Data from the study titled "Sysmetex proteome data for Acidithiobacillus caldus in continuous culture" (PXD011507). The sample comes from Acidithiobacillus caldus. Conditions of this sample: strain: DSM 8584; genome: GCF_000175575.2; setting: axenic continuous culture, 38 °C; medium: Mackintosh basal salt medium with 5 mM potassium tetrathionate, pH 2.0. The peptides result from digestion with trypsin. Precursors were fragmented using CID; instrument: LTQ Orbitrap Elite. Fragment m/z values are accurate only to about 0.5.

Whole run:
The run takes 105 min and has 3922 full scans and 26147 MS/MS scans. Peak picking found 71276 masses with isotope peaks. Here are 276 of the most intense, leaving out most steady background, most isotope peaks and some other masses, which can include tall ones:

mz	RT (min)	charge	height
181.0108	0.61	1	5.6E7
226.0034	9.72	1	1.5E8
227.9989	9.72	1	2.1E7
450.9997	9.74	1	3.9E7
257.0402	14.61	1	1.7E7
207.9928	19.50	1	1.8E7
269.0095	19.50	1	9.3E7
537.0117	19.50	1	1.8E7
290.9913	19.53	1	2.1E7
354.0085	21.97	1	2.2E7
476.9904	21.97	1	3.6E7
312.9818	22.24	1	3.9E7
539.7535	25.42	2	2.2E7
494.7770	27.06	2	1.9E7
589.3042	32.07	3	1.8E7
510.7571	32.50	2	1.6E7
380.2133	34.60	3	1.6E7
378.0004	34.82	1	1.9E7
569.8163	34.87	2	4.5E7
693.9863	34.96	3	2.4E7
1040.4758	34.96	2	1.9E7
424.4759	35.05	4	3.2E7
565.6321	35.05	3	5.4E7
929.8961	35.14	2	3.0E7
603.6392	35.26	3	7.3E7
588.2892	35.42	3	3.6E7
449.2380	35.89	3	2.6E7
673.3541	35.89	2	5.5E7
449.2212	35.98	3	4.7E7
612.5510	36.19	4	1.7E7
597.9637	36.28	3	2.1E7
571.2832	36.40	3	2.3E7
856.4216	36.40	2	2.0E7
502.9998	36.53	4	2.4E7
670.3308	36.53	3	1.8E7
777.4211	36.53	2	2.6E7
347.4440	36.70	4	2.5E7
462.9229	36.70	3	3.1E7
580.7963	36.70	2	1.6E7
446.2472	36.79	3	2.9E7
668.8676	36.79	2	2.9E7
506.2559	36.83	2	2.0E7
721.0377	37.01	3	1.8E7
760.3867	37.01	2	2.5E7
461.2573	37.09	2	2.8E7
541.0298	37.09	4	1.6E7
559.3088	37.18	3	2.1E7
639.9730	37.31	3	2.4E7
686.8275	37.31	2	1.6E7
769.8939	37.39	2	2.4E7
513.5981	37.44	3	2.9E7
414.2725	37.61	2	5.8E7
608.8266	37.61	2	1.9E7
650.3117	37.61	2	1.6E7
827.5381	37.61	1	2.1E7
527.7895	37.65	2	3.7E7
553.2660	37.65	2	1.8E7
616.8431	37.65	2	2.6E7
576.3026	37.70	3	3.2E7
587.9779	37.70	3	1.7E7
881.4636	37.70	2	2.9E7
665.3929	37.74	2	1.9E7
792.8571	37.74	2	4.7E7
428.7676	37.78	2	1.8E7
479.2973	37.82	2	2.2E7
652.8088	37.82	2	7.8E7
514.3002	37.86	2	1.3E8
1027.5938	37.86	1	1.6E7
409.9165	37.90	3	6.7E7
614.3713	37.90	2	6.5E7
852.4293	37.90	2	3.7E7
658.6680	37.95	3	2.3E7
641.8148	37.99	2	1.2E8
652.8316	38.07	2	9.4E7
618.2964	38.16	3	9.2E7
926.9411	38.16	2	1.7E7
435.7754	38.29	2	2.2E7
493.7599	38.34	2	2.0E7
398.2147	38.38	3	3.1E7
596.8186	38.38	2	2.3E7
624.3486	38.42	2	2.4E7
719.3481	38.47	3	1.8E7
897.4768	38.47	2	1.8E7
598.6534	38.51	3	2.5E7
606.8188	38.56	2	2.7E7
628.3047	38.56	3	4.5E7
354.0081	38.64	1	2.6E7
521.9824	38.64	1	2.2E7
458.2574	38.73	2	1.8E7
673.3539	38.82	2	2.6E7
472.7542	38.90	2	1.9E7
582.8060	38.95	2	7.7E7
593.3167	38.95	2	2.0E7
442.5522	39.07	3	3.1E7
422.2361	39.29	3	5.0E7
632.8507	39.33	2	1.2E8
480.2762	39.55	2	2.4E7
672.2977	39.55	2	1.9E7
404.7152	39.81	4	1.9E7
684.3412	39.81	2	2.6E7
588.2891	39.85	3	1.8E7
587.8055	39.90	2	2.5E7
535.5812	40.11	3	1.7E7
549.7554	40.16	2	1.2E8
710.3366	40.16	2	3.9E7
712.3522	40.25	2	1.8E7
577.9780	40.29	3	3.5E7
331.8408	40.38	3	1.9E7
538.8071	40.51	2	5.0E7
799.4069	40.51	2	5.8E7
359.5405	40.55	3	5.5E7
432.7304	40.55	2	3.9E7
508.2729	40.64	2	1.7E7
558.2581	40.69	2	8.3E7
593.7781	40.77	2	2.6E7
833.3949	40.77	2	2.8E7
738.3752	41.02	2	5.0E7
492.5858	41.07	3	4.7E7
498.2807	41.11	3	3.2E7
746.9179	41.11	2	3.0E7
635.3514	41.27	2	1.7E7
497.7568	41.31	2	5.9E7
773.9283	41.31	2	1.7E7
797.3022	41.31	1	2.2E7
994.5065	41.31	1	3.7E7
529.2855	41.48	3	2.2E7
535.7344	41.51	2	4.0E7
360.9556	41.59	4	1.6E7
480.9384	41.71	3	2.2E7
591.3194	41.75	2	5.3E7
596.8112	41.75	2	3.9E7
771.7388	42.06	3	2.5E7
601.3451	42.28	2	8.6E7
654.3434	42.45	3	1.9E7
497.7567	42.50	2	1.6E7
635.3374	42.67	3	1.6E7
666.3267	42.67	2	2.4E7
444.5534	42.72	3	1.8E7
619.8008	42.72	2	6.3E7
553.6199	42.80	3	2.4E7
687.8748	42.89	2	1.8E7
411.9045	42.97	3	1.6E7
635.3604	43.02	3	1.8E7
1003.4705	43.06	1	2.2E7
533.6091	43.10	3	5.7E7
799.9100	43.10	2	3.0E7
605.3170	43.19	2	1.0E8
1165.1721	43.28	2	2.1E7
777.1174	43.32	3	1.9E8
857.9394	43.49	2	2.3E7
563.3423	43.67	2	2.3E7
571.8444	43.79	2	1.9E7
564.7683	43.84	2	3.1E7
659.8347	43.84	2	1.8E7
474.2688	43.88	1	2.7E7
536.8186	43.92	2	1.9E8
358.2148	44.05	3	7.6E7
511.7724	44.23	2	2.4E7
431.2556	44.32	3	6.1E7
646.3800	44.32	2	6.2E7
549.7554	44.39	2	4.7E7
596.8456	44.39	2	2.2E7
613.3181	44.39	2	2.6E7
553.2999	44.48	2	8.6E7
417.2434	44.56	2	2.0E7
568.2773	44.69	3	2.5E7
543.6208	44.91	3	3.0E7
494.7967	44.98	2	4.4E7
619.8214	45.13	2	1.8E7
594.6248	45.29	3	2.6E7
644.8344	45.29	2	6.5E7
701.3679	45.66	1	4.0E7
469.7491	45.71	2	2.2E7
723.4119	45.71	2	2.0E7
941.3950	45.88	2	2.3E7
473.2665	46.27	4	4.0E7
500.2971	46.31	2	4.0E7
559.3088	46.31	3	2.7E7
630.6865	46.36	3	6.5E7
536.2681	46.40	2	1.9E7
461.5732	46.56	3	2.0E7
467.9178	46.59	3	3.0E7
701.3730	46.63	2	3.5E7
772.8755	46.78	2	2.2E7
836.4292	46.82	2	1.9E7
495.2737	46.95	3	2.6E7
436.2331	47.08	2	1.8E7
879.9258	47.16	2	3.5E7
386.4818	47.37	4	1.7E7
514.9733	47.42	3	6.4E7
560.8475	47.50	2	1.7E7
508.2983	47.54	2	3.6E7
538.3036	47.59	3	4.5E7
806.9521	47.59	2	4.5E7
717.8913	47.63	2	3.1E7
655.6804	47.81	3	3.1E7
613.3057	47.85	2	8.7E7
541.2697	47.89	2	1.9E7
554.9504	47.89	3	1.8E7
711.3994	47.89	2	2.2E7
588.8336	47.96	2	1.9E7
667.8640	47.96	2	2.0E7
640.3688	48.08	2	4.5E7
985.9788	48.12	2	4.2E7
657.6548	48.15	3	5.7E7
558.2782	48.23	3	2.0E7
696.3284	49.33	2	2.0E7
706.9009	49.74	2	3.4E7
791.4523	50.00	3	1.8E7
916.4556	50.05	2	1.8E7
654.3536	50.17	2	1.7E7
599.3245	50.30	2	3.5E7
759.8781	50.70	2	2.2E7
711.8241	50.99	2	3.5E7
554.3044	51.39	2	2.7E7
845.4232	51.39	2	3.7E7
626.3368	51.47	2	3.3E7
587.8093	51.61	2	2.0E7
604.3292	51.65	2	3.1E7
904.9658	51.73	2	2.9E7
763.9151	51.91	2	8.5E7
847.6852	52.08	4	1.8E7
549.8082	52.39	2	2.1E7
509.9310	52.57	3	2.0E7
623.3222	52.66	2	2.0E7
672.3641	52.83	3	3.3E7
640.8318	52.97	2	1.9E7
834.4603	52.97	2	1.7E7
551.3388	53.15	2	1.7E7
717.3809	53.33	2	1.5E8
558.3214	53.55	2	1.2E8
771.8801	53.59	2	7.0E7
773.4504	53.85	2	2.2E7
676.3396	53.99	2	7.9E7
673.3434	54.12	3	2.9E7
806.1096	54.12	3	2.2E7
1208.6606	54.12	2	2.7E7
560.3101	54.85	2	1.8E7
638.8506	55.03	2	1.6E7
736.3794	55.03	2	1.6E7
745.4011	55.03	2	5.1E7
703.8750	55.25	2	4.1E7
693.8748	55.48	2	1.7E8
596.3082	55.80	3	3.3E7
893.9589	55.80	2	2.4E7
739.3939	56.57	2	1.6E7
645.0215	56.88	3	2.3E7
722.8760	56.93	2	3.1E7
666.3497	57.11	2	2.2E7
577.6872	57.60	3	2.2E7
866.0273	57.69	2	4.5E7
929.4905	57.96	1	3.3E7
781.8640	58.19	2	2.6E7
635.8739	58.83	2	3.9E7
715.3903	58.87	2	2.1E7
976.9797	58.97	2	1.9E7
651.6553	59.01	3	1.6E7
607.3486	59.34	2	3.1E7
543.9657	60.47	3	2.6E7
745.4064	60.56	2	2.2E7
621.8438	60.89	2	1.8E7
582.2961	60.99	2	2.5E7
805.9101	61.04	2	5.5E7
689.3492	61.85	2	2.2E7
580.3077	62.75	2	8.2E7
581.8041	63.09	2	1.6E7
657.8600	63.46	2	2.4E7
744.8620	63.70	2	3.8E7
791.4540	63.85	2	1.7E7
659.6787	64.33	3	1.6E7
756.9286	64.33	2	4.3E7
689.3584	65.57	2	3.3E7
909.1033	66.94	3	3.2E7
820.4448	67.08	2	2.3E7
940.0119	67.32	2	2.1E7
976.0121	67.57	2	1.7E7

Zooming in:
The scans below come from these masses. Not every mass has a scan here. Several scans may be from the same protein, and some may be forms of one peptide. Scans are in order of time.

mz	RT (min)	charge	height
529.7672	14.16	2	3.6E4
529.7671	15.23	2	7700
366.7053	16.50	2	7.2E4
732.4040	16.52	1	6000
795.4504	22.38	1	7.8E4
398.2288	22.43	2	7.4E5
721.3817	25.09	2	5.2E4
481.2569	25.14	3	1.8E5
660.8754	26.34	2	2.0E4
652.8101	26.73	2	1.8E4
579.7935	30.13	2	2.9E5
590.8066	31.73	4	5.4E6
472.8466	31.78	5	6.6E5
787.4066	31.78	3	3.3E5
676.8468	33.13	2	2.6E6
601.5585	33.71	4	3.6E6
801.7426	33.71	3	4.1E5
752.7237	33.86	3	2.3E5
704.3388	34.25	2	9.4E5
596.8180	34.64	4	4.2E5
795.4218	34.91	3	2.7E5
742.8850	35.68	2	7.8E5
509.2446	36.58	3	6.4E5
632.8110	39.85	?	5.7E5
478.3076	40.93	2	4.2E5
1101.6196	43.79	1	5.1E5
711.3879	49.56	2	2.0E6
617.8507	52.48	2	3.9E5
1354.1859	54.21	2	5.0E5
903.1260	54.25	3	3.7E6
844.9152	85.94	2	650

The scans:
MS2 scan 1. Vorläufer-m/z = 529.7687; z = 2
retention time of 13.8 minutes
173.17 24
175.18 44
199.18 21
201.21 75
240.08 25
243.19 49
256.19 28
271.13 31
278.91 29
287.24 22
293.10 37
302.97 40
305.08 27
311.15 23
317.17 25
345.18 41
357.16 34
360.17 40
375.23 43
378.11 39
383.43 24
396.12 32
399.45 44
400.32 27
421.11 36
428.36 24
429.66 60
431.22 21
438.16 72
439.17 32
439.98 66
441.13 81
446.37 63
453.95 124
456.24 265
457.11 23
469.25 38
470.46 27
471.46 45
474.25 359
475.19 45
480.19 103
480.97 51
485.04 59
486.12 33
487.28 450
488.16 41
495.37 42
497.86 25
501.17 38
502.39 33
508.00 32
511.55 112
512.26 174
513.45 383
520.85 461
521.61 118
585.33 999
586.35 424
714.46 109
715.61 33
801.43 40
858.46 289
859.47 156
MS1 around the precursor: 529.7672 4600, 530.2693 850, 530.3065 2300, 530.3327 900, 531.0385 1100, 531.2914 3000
Top candidate: VTGSEPGANAR (prob. 0.99)
Marked peaks:
ion	m/z
a2	173.17
y1	175.18
b2	201.21
a4	317.17
b4	345.18
y3	360.17
y4	431.22
b5-18	456.24
b5-18 isotope	457.11
b5	474.25
b5 isotope	475.19
y10^2	480.19
parent-18^2	520.85
y6	585.33
y6 isotope	586.35
y7	714.46
y7 isotope	715.61
y8	801.43
y9	858.46
y9 isotope	859.47

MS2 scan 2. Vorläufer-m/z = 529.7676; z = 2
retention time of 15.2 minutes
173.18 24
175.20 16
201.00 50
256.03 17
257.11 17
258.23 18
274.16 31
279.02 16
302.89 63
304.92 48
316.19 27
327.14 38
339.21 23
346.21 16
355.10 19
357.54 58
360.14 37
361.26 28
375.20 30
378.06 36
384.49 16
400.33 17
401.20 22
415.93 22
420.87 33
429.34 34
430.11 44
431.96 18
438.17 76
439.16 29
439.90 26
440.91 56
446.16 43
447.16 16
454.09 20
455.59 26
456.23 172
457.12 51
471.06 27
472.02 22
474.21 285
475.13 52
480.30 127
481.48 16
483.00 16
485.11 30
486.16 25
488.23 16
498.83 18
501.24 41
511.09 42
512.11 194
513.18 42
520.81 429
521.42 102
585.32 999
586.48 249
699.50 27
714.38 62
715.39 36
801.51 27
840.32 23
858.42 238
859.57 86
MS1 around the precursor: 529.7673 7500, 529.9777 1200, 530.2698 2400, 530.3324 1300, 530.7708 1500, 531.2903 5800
Same precursor as scan 1. The peaks in common include that scan's b5, y3, y6, y7, y9 and y10^2.
Top candidate: VTGSEPGANAR (prob. 0.99)
Marked peaks:
ion	m/z
a2	173.18
b4-18	327.14
y3	360.14
y8^2	401.20
b5-18	456.23
b5-18 isotope	457.12
b5	474.21
b5 isotope	475.13
y10^2	480.30
parent-18^2	520.81
y6	585.32
y6 isotope	586.48
y7	714.38
y7 isotope	715.39
y9-18	840.32
y9	858.42
y9 isotope	859.57

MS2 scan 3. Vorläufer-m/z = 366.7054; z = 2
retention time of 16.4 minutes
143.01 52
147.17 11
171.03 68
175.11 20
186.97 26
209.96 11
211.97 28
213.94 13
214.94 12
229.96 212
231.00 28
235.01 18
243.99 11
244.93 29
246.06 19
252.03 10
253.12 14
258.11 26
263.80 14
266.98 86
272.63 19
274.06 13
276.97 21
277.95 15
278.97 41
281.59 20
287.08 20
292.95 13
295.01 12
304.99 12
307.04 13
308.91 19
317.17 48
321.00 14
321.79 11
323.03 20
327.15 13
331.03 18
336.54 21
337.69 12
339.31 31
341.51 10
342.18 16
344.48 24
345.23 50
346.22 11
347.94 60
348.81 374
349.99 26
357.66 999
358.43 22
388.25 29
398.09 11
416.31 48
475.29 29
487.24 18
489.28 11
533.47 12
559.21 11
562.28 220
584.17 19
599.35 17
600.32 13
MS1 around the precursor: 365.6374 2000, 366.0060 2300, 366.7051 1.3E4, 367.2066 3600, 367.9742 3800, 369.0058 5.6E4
Top candidate: GLSSAAAR (prob. 0.99)
Marked peaks:
ion	m/z
b2	171.03
a3 or y5-17^2	229.96
b3	258.11
y3	317.17
b4	345.23
parent-18^2	357.66
b5	416.31
y5	475.29
y6	562.28

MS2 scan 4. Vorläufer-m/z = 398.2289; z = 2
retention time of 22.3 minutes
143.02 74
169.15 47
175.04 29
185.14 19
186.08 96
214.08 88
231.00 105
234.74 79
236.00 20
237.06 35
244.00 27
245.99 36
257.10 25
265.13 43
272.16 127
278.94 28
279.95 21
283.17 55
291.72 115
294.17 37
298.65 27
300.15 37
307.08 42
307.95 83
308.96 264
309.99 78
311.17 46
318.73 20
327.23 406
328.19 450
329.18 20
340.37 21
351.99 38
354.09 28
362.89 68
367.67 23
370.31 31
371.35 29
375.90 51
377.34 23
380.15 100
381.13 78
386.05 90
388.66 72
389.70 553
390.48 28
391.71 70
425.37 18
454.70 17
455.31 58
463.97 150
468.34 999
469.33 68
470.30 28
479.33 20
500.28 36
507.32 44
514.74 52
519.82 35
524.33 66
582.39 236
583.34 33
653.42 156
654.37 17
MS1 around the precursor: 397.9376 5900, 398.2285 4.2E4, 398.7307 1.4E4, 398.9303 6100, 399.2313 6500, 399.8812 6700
Top candidate: AAANPVPR (prob. 0.99)
Marked peaks:
ion	m/z
b2	143.02
a3	186.08
b3	214.08
y2	272.16
y5^2	291.72
y6^2	327.23
b4	328.19
y4	468.34
y4 isotope	469.33
b6-17	507.32
b6	524.33
y5	582.39
y5 isotope	583.34
y6	653.42
y6 isotope	654.37

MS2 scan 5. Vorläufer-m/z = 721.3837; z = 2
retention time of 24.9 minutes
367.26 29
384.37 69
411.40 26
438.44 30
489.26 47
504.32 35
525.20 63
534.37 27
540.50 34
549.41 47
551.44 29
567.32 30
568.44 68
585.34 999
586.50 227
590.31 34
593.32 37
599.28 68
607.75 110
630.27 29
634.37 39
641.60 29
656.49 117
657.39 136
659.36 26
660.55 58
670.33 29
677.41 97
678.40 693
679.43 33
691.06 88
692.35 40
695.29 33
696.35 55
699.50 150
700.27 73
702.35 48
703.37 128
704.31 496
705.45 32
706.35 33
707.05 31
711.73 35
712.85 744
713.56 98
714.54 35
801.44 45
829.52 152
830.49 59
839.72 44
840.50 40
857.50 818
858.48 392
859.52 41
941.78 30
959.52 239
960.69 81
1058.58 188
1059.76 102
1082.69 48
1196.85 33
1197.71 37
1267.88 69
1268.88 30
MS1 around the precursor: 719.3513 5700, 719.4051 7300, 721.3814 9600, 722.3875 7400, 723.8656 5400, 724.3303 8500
Compared with scan 1, the neutral mass is about 383.23 Da heavier. The peaks in common include that scan's y6, y8 and y9. Shifted by that mass: scan 1's b5 to 857.50 (b8 here).
Top candidate: INRVTGSEPGANAR (prob. 0.99)
Marked peaks:
ion	m/z
b3-17	367.26
b3	384.37
y6-17	568.44
y6	585.34
y6 isotope	586.50
y12^2	607.75
y7-18	696.35
parent-18^2	712.85
y8	801.44
a8	829.52
b8	857.50
y9	858.48
y9 isotope	859.52
y10	959.52
y10 isotope	960.69
y11	1058.58
y11 isotope	1059.76
b11	1082.69
y12-17	1197.71

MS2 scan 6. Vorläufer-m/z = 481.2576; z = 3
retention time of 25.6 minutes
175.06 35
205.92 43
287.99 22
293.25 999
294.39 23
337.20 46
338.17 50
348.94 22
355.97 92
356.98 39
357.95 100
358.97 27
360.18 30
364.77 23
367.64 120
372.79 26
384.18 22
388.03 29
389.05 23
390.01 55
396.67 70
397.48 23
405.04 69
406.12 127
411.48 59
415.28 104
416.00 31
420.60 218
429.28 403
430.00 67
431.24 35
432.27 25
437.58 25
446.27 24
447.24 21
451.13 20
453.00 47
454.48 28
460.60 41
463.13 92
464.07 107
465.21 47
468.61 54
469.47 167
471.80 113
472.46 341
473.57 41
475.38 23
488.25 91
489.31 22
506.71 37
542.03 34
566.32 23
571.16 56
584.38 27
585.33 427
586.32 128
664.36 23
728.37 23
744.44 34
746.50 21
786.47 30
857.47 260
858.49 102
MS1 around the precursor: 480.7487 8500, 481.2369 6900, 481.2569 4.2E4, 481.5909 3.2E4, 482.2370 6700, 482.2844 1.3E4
The same neutral mass as scan 5, in a different charge state. The peaks in common include that scan's b3, b8 and y6.
Top candidate: INRVTGSEPGANAR (prob. 0.99)
Marked peaks:
ion	m/z
y1	175.06
y7^2	357.95
y3	360.18
b7^2	364.77
b3	384.18
b8^2	429.28
y5	488.25
y5 isotope	489.31
b5-18	566.32
b5	584.38
y6	585.33
y6 isotope	586.32
b7	728.37
b8	857.47

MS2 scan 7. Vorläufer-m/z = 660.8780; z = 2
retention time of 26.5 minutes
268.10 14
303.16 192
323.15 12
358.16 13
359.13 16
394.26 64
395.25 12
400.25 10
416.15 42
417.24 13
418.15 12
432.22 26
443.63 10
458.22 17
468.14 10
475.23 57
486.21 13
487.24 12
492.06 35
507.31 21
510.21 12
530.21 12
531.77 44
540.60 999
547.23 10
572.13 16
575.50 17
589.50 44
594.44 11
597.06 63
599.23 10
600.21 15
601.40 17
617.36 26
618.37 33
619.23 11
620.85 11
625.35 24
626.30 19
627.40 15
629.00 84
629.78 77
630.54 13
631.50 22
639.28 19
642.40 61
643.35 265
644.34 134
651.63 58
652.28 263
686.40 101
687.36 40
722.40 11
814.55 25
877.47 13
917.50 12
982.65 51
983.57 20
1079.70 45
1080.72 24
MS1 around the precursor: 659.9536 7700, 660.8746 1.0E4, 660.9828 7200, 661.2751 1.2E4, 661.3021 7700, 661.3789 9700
Top candidate: GALPPAKPTGQQR (prob. 0.99)
Marked peaks:
ion	m/z
y2	303.16
y9^2	492.06
b6	507.31
y10^2	540.60
y5	589.50
y11^2	597.06
b7-17	618.37
b7-17 isotope	619.23
parent-18^2	652.28
y6	686.40
y6 isotope	687.36
y7	814.55
y9	982.65
y9 isotope	983.57
y10	1079.70
y10 isotope	1080.72

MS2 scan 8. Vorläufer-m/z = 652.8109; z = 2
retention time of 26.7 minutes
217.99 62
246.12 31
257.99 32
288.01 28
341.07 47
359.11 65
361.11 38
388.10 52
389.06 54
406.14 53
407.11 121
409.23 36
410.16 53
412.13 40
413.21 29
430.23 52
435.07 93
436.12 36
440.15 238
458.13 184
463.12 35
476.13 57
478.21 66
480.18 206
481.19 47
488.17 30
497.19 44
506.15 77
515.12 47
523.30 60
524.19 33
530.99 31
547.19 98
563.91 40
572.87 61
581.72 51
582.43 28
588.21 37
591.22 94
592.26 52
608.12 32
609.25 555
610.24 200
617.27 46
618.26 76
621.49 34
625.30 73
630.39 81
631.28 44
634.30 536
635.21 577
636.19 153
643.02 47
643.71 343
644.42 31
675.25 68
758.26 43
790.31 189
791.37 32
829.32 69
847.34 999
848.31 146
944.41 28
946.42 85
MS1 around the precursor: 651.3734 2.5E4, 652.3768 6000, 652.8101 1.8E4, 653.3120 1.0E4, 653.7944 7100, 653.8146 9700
Top candidate: AADTVGDGAADSVR (prob. 0.99)
Marked peaks:
ion	m/z
b3	257.99
b4-18	341.07
b4	359.11
y3	361.11
a5	430.23
b5-18	440.15
b5	458.13
y4	476.13
b6-18	497.19
b6	515.12
y5	547.19
y13^2	617.27
y6	618.26
b7	630.39
b7 isotope	631.28
parent-18^2	643.71
y7	675.25
b9	758.26
y8	790.31
y8 isotope	791.37
y9	847.34
y9 isotope	848.31
b11	944.41
y10	946.42

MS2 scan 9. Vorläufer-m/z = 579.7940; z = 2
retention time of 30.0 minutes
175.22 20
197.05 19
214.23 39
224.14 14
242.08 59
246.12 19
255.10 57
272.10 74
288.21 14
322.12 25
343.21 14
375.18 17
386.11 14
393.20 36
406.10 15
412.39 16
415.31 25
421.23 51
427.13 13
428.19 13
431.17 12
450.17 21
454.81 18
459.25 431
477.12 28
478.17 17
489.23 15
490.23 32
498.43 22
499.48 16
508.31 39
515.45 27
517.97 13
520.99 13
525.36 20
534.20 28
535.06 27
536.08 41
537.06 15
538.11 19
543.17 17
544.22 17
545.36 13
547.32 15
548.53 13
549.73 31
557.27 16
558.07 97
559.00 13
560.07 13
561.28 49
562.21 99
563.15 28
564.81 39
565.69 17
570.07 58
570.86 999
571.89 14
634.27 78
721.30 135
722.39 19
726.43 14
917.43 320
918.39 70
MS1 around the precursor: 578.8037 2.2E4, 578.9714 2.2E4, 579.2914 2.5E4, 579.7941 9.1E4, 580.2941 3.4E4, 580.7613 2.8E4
Top candidate: QLPVSGSDEAR (prob. 0.99)
Marked peaks:
ion	m/z
y1	175.22
a2	214.23
b2	242.08
b3-17	322.12
b4-17	421.23
y9^2	459.25
y4	490.23
b5-17	508.31
b5	525.36
parent-18^2	570.86
y6	634.27
y7	721.30
y7 isotope	722.39
y9	917.43
y9 isotope	918.39

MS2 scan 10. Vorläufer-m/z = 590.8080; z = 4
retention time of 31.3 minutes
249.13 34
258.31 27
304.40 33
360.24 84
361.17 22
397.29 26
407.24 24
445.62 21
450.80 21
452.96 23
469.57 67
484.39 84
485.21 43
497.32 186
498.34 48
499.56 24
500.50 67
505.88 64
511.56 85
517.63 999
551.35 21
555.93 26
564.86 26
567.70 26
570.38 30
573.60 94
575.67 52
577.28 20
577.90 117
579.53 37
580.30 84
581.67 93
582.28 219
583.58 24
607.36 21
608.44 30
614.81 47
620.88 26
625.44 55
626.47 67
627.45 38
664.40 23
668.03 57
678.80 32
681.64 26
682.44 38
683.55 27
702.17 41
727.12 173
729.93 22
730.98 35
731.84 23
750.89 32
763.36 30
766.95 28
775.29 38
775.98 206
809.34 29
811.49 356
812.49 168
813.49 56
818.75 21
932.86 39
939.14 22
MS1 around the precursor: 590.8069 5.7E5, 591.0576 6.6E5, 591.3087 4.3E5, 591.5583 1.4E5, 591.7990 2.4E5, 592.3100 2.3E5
Top candidate: TRPEPTEPPKVEVSSTQHGQR (prob. 0.99)
Marked peaks:
ion	m/z
b2	258.31
y3	360.24
y3 isotope	361.17
b4	484.39
y4	497.32
y4 isotope	498.34
y14^3	517.63
y10^2	564.86
y5-18	607.36
y5	625.44
b6-18	664.40
b6	682.44
y13^2	727.12
b13^2	730.98
b7	811.49
b7 isotope	812.49
y17^2	939.14

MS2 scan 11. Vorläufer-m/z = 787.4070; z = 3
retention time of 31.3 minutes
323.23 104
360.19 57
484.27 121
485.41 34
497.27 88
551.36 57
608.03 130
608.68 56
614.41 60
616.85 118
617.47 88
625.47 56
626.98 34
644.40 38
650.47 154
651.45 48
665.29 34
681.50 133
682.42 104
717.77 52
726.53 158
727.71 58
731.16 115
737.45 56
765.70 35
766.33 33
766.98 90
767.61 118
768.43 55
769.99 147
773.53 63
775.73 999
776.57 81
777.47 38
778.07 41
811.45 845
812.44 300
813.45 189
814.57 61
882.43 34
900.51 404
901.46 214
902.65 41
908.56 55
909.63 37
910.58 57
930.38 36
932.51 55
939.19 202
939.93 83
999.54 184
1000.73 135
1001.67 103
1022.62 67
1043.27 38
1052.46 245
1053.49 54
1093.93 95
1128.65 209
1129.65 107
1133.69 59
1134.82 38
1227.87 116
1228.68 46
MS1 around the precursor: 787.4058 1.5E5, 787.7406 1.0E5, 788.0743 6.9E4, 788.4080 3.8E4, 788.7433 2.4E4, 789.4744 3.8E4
The same neutral mass as scan 10, in a different charge state and at about the same time. Shared peaks include that scan's b4, b7, b13^2, y3, y4, y5 and y17^2.
Top candidate: TRPEPTEPPKVEVSSTQHGQR (prob. 0.99)
Marked peaks:
ion	m/z
y3	360.19
b4	484.27
b4 isotope	485.41
y4	497.27
b11-18^2	608.03
y11^2	614.41
b11^2	616.85
y5	625.47
b12^2	681.50
y6	726.53
y6 isotope	727.71
b13^2	731.16
y14^2	775.73
b7	811.45
b7 isotope	812.44
y7	813.45
y7 isotope	814.57
y8-18	882.43
y8	900.51
y8 isotope	901.46
b8	908.56
b8 isotope	909.63
b17^2	932.51
y17^2	939.19
y9	999.54
y9 isotope	1000.73
y19^2	1052.46
b20^2	1093.93
y10	1128.65
y10 isotope	1129.65
b10	1133.69
b10 isotope	1134.82

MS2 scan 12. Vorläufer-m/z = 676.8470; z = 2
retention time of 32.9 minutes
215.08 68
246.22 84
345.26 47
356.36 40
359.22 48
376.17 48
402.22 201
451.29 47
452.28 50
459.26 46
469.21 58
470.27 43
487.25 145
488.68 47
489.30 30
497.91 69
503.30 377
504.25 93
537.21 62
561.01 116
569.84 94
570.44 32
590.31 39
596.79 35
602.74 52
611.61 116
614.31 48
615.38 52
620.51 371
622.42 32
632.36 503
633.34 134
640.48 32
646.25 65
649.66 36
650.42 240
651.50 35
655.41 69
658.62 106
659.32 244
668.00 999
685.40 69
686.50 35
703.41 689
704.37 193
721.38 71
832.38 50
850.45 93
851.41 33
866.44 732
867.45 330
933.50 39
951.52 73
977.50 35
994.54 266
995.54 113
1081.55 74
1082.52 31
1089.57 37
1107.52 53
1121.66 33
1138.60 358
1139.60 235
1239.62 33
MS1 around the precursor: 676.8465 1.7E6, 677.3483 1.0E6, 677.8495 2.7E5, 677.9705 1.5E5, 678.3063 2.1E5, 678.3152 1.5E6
Top candidate: ITGSQYAETGVAR (prob. 0.99)
Marked peaks:
ion	m/z
b2	215.08
y2	246.22
y3	345.26
b4	359.22
y4	402.22
a5	459.26
b5-18	469.21
b5	487.25
y9^2	497.91
y5	503.30
y5 isotope	504.25
y11-18^2	561.01
y11^2	569.84
y12-18^2	611.61
y6-18	614.31
y6-17	615.38
y12^2	620.51
a6	622.42
y6	632.36
b6	650.42
b6 isotope	651.50
parent-18^2	668.00
y7-18	685.40
y7-18 isotope	686.50
y7	703.41
b7	721.38
b8-18	832.38
b8	850.45
b8 isotope	851.41
y8	866.44
y8 isotope	867.45
b9-18	933.50
b9	951.52
y9-17	977.50
y9	994.54
y9 isotope	995.54
y10	1081.55
y10 isotope	1082.52
b11-18	1089.57
b11	1107.52
y11	1138.60
y11 isotope	1139.60
y12	1239.62

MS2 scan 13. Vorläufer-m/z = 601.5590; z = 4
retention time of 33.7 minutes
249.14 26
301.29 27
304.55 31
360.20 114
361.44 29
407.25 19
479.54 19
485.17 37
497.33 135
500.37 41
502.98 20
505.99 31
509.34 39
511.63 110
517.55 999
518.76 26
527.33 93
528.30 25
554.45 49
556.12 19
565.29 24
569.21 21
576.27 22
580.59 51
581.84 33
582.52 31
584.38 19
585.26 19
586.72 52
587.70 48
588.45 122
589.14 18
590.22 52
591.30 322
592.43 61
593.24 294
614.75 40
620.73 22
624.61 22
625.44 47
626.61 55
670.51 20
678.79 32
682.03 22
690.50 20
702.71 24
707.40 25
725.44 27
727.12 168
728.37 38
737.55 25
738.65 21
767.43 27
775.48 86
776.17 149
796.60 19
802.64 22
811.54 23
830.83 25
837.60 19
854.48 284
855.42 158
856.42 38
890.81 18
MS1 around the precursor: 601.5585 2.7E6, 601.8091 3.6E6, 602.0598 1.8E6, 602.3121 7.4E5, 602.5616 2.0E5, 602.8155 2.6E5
Compared with scan 10, the neutral mass is about 43.00 Da heavier. Recurring here: scan 10's y3, y4, y5, y13^2 and y14^3. Shifted by that mass: that scan's b2 to 301.29, b4 to 527.33, b6 to 725.44, b7 to 854.48.
Top candidate: [Carbamyl]-TRPEPTEPPKVEVSSTQHGQR (prob. 0.85)
Marked peaks:
ion	m/z
b2	301.29
y3	360.20
y4	497.33
b4-18	509.34
y14-18^3 or y14-17^3	511.63
y14^3	517.55
b4	527.33
b4 isotope	528.30
y5	625.44
b6-18	707.40
b6	725.44
y13^2	727.12
y14^2	775.48
b7	854.48
b7 isotope	855.42

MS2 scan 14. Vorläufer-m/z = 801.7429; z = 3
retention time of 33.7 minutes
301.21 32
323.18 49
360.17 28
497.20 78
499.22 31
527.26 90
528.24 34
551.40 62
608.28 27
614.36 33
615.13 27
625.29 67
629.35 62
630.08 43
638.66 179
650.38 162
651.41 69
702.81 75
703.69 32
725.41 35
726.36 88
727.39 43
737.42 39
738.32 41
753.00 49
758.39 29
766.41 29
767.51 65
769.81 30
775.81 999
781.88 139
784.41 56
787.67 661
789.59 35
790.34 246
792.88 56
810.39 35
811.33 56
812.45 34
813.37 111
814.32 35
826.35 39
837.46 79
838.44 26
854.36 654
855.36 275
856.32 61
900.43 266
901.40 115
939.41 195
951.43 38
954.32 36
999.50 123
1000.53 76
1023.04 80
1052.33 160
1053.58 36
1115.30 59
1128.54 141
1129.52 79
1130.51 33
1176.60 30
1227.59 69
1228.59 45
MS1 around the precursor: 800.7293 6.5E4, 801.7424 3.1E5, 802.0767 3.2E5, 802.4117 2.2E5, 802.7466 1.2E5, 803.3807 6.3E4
Same neutral mass as scan 13, in a different charge state and at about the same time. Recurring here: that scan's b2, b4, b6, b7, y3, y4, y5 and y14^2.
Top candidate: [Carbamyl]-TRPEPTEPPKVEVSSTQHGQR (prob. 0.80)
Marked peaks:
ion	m/z
b2	301.21
y3	360.17
y4	497.20
b4	527.26
b4 isotope	528.24
y5-17	608.28
y11^2	614.36
y5	625.29
b11^2	638.66
b12^2	702.81
b6	725.41
y6	726.36
y6 isotope	727.39
y14^2	775.81
y7	813.37
y7 isotope	814.32
b7	854.36
b7 isotope	855.36
y8	900.43
y8 isotope	901.40
y17^2	939.41
b8	951.43
y9	999.50
y9 isotope	1000.53
y19^2	1052.33
y10	1128.54
y10 isotope	1129.52
b10	1176.60
y11	1227.59
y11 isotope	1228.59

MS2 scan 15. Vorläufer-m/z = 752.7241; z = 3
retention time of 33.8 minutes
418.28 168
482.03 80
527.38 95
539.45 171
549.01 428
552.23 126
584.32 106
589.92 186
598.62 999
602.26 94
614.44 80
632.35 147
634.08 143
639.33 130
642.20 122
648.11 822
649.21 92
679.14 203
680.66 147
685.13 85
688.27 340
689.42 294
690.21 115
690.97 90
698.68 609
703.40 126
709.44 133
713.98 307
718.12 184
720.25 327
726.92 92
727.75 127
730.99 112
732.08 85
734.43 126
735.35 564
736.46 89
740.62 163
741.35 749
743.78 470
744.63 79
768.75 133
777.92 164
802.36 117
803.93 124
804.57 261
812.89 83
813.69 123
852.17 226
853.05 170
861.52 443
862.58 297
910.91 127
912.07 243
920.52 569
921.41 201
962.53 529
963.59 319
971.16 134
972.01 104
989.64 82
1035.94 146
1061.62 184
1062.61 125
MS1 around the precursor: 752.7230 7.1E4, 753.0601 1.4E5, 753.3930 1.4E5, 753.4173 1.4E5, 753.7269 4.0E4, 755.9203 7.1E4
Top candidate: VSETHTVRGEVVTGTAVDSSPK (prob. 0.99)
Marked peaks:
ion	m/z
y4	418.28
y10^2	482.03
b10^2	549.01
b11^2	598.62
y6	632.35
b12^2	648.11
b13^2	698.68
y7	703.40
b14^2	726.92
y8	804.57
b16^2	812.89
y17^2	852.17
y9	861.52
y10	962.53
y19^2	971.16
y20^2	1035.94
y11	1061.62
y11 isotope	1062.61

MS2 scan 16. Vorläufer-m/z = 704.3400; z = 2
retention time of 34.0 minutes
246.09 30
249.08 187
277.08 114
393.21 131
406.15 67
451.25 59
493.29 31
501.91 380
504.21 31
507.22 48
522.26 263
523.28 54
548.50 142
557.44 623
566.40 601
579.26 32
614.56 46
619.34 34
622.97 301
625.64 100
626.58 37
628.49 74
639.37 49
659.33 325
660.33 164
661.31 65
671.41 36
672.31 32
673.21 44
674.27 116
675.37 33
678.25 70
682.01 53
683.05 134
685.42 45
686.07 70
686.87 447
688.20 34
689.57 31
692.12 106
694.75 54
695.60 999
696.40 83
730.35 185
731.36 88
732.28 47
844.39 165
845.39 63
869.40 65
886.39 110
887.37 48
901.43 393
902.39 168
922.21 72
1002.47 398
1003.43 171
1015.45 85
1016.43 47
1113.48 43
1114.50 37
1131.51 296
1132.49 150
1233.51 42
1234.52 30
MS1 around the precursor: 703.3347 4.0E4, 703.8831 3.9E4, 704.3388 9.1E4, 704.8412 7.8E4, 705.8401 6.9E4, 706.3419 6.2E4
Top candidate: YLETGNAHEFAR (prob. 0.99)
Marked peaks:
ion	m/z
y2	246.09
a2	249.08
b2	277.08
y3	393.21
b3	406.15
y8^2	451.25
y9^2	501.91
y4-18	504.21
b4	507.22
y4	522.26
y4 isotope	523.28
y10-18^2	557.44
y10^2	566.40
y11^2	622.97
y5	659.33
b6	678.25
parent-18^2	695.60
y6	730.35
y7	844.39
y7 isotope	845.39
b8-17	869.40
b8	886.39
b8 isotope	887.37
y8	901.43
y8 isotope	902.39
y9	1002.47
y9 isotope	1003.43
b9	1015.45
b9 isotope	1016.43
y10-18	1113.48
y10	1131.51
y10 isotope	1132.49
b11	1233.51
b11 isotope	1234.52

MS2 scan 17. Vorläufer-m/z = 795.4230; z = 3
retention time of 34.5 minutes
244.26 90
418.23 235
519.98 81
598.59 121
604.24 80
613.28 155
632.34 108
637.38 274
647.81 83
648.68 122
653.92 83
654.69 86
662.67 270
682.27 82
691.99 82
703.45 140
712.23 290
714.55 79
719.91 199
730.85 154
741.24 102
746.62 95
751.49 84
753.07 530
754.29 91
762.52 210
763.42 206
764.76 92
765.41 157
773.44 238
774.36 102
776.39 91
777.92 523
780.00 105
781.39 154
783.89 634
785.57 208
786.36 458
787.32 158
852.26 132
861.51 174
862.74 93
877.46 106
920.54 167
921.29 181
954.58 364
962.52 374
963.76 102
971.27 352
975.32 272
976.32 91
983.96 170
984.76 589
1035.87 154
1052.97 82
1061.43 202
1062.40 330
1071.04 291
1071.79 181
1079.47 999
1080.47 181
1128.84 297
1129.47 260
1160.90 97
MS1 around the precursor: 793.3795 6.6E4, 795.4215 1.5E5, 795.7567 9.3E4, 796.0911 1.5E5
Against scan 15, the neutral mass is about 128.10 Da heavier. Recurring here: scan 15's y6, y7, y9, y10, y11, y17^2, y19^2 and y20^2. Moved by the same mass, divided by the ion's charge: scan 15's b11^2 to 662.67 (b12^2 here), b12^2 to 712.23 (b13^2 here), b13^2 to 762.52 (b14^2 here).
Top candidate: KVSETHTVRGEVVTGTAVDSSPK (prob. 0.99)
Marked peaks:
ion	m/z
y2	244.26
y4	418.23
b9^2	519.98
y6	632.34
b12^2	662.67
b6	682.27
y7	703.45
b13^2	712.23
b21^3	714.55
y21^3	719.91
y22^3	753.07
b14^2	762.52
b7-18	765.41
y17^2	852.26
y9	861.51
b17^2	877.46
y18^2	920.54
y10	962.52
y19^2	971.27
b19^2	983.96
y20^2	1035.87
y11	1061.43
b21^2	1071.04
y21^2	1079.47
y22^2	1128.84

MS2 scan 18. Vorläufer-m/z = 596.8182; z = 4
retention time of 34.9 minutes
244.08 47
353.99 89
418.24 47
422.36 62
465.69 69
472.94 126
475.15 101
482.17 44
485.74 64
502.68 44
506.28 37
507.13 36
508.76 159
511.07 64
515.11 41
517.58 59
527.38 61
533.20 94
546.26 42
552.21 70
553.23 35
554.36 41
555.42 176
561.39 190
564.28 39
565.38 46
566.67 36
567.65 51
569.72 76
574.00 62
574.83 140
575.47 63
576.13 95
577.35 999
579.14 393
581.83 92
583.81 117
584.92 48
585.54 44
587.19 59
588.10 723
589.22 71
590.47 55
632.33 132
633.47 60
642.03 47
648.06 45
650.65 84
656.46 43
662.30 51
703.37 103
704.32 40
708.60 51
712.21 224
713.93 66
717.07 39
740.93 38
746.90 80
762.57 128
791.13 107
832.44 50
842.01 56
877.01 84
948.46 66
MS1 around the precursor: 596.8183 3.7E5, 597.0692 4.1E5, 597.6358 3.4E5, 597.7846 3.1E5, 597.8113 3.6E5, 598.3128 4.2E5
The same neutral mass as scan 17, at another charge and at about the same time. Shared peaks include scan 17's b13^2, b14^2, b17^2, y2, y4, y6 and y7.
Top candidate: KVSETHTVRGEVVTGTAVDSSPK (prob. 0.99)
Marked peaks:
ion	m/z
y2	244.08
y4	418.24
b13^3	475.15
b14^3	508.76
y5	533.20
b16^3	561.39
b17-18^3	579.14
y6	632.33
y6 isotope	633.47
y7	703.37
y7 isotope	704.32
b13^2	712.21
b14^2	762.57
b15^2	791.13
b17^2	877.01

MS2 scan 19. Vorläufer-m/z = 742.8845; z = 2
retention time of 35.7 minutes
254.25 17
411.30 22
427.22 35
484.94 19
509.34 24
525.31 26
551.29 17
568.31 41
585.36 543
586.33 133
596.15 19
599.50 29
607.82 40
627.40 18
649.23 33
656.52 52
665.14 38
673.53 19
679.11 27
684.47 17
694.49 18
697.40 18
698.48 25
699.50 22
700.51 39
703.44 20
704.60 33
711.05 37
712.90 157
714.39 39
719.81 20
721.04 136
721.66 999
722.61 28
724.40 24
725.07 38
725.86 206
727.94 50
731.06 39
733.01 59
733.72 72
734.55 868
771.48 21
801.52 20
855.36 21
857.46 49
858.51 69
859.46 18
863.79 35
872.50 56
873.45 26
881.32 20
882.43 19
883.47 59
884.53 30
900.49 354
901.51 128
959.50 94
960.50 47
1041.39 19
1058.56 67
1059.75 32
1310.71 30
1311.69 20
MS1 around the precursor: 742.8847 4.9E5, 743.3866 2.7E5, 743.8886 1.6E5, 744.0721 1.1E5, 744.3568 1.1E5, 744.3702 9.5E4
Against scan 5, this peptide measures about 43.00 Da heavier. The peaks in common include scan 5's y6, y9, y10, y11 and y12^2. Shifted by that mass: scan 5's b3 to 427.22, b8 to 900.49.
Top candidate: [Carbamyl]-INRVTGSEPGANAR (prob. 0.85)
Marked peaks:
ion	m/z
b3	427.22
b4-17	509.34
y6-17	568.31
y6	585.36
y6 isotope	586.33
y12^2	607.82
b5	627.40
a6	656.52
y7	714.39
b7	771.48
y9	858.51
y9 isotope	859.46
a8	872.50
b8-17	883.47
b8-17 isotope	884.53
b8	900.49
b8 isotope	901.51
y10	959.50
y10 isotope	960.50
y11	1058.56
y11 isotope	1059.75

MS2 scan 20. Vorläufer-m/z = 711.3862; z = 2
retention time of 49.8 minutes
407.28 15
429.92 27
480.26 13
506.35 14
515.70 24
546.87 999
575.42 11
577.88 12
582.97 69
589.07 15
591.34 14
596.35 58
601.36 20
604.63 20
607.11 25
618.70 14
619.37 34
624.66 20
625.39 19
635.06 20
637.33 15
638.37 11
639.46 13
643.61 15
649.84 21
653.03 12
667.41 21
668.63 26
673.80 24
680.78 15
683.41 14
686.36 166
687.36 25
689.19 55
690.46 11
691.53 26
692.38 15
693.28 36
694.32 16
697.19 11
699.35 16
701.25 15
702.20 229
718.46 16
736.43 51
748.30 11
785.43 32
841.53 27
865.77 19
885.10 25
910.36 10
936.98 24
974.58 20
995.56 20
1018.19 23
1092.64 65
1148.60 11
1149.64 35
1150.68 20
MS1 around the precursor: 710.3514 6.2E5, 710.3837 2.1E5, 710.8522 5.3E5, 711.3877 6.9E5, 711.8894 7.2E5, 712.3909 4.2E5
Top candidate: ETVPPLVPGVEER (prob. 0.85)
Marked peaks:
ion	m/z
y10^2	546.87
y11^2	596.35
b6-18	619.37
y6	686.36
y6 isotope	687.36
parent-18^2	702.20
b7	736.43
y7	785.43
y9	995.56
y10	1092.64

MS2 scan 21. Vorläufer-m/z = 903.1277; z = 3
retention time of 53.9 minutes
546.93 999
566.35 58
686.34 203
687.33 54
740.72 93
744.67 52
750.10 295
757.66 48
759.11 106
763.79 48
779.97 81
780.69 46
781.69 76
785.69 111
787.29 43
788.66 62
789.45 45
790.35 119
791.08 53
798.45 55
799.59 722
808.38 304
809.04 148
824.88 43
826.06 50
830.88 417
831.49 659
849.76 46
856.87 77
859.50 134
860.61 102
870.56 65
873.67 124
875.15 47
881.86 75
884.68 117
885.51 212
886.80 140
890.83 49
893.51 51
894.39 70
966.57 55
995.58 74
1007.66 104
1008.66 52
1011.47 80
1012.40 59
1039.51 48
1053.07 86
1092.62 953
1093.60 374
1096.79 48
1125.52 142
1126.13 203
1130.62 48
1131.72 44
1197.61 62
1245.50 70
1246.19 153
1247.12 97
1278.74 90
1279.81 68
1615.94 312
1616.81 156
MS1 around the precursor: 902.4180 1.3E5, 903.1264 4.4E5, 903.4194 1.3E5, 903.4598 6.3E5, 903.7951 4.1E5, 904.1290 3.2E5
Against scan 20, the neutral mass is about 1285.60 Da heavier. The peaks in common include that scan's y6, y7, y9, y10 and y10^2.
Top candidate: AADTVGDGAADSVRETVPPLVPGVEER (prob. 0.90)
Marked peaks:
ion	m/z
y10^2	546.93
y6	686.34
b16-18^2	750.10
b16^2	759.11
y7	785.69
b17-18^2	799.59
b17^2	808.38
y16-18^2 or y26-18^3	873.67
y9	995.58
y10	1092.62
y10 isotope	1093.60
y22^2	1125.52
b13	1130.62
b17	1615.94
b17 isotope	1616.81

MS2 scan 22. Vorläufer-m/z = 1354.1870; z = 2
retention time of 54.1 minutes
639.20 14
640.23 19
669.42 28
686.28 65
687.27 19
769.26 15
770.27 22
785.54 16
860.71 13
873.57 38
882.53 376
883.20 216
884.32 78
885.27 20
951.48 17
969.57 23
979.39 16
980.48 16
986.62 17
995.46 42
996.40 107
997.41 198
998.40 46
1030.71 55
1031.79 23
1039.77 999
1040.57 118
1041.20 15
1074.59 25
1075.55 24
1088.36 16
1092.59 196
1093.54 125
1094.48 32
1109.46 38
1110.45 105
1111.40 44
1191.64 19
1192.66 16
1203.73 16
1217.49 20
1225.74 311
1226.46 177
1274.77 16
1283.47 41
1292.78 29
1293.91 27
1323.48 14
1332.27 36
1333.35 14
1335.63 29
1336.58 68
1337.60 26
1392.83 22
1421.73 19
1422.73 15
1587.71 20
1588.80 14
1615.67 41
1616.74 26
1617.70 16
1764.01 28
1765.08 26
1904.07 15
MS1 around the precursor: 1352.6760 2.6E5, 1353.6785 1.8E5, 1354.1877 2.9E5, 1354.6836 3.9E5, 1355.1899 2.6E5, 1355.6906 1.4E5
Same neutral mass as scan 21, at another charge and at about the same time. Recurring here: that scan's b17, y6, y9 and y10.
Top candidate: AADTVGDGAADSVRETVPPLVPGVEER (prob. 0.99)
Marked peaks:
ion	m/z
y6	686.28
y16-18^2	873.57
y16^2	882.53
y9	995.46
y20^2	1039.77
y10-18	1074.59
y10	1092.59
y10 isotope	1093.54
y11	1191.64
y11 isotope	1192.66
y24^2	1225.74
y12	1292.78
y12 isotope	1293.91
b17	1615.67
b17 isotope	1616.74
y16	1764.01
y16 isotope	1765.08

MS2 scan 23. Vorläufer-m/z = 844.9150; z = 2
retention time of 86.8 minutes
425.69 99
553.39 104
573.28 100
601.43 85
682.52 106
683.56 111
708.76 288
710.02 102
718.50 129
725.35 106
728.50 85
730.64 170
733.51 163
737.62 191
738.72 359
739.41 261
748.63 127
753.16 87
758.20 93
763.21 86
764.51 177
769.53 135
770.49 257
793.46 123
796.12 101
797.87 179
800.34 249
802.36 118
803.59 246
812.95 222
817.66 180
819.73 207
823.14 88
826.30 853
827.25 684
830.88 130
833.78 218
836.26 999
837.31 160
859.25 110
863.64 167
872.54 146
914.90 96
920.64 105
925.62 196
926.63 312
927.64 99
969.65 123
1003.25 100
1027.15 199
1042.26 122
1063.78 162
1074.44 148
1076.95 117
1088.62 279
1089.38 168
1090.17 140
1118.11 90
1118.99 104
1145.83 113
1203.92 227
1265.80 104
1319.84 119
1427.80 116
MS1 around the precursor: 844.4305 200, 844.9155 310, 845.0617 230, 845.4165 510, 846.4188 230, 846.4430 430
Top candidate: VITGTEYVGSEQYSR (prob. 0.99)
Marked peaks:
ion	m/z
y4	553.39
b6	601.43
y5	682.52
y13^2	738.72
b7	764.51
y6	769.53
y7	826.30
parent-18^2	836.26
b8	863.64
b9	920.64
y8	925.62
y9	1088.62
b13	1427.80

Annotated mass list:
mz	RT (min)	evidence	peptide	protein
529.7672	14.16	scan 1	VTGSEPGANAR	Carboxysome shell protein (A0A1E7YL28)
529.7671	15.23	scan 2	VTGSEPGANAR	Carboxysome shell protein (A0A1E7YL28)
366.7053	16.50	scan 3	GLSSAAAR	Carboxysome shell protein (A0A1E7YL28)
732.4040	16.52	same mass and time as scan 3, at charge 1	GLSSAAAR	Carboxysome shell protein (A0A1E7YL28)
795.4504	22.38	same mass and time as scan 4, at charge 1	AAANPVPR	Carboxysome shell protein (A0A1E7YL28)
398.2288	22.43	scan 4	AAANPVPR	Carboxysome shell protein (A0A1E7YL28)
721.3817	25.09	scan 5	INRVTGSEPGANAR	Carboxysome shell protein (A0A1E7YL28)
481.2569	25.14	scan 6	INRVTGSEPGANAR	Carboxysome shell protein (A0A1E7YL28)
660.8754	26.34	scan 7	GALPPAKPTGQQR	Carboxysome shell protein (A0A1E7YL28)
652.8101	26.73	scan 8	AADTVGDGAADSVR	Carboxysome shell protein (A0A1E7YL28)
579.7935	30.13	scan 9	QLPVSGSDEAR	Carboxysome shell protein (A0A1E7YL28)
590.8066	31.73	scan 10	TRPEPTEPPKVEVSSTQHGQR	Carboxysome shell protein (A0A1E7YL28)
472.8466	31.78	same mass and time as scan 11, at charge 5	TRPEPTEPPKVEVSSTQHGQR	Carboxysome shell protein (A0A1E7YL28)
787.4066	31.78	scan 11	TRPEPTEPPKVEVSSTQHGQR	Carboxysome shell protein (A0A1E7YL28)
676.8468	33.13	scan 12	ITGSQYAETGVAR	Carboxysome shell protein (A0A1E7YL28)
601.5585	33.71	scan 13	[Carbamyl]-TRPEPTEPPKVEVSSTQHGQR	Carboxysome shell protein (A0A1E7YL28)
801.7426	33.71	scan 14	[Carbamyl]-TRPEPTEPPKVEVSSTQHGQR (uncertain)	Carboxysome shell protein (A0A1E7YL28), if the peptide is right
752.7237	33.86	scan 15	VSETHTVRGEVVTGTAVDSSPK	Carboxysome shell protein (A0A1E7YL28)
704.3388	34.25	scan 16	YLETGNAHEFAR	Carboxysome shell protein (A0A1E7YL28)
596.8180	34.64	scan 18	KVSETHTVRGEVVTGTAVDSSPK	Carboxysome shell protein (A0A1E7YL28)
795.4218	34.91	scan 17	KVSETHTVRGEVVTGTAVDSSPK	Carboxysome shell protein (A0A1E7YL28)
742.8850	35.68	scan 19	[Carbamyl]-INRVTGSEPGANAR	Carboxysome shell protein (A0A1E7YL28)
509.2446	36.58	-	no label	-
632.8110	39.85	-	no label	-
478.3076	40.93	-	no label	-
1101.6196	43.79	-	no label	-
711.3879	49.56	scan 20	ETVPPLVPGVEER	Carboxysome shell protein (A0A1E7YL28)
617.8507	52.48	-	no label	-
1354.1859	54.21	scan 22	AADTVGDGAADSVRETVPPLVPGVEER	Carboxysome shell protein (A0A1E7YL28)
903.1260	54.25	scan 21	AADTVGDGAADSVRETVPPLVPGVEER	Carboxysome shell protein (A0A1E7YL28)
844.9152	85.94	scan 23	VITGTEYVGSEQYSR	Carboxysome shell protein (A0A1E7YL28)

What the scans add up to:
- Scans 1, 2, 3, 4, 5, 6, 7, 8, 9, 10, 11, 12, 13, 15, 16, 17, 18, 19, 20, 21, 22 and 23: 15 peptides of Carboxysome shell protein (BAE27_10680, A0A1E7YL28). These scans cover residues 56-90, 137-144, 147-158, 170-182, 224-238, 319-356, 367-389 and 418-438 of its 818 residues. Scan 14 may belong here too.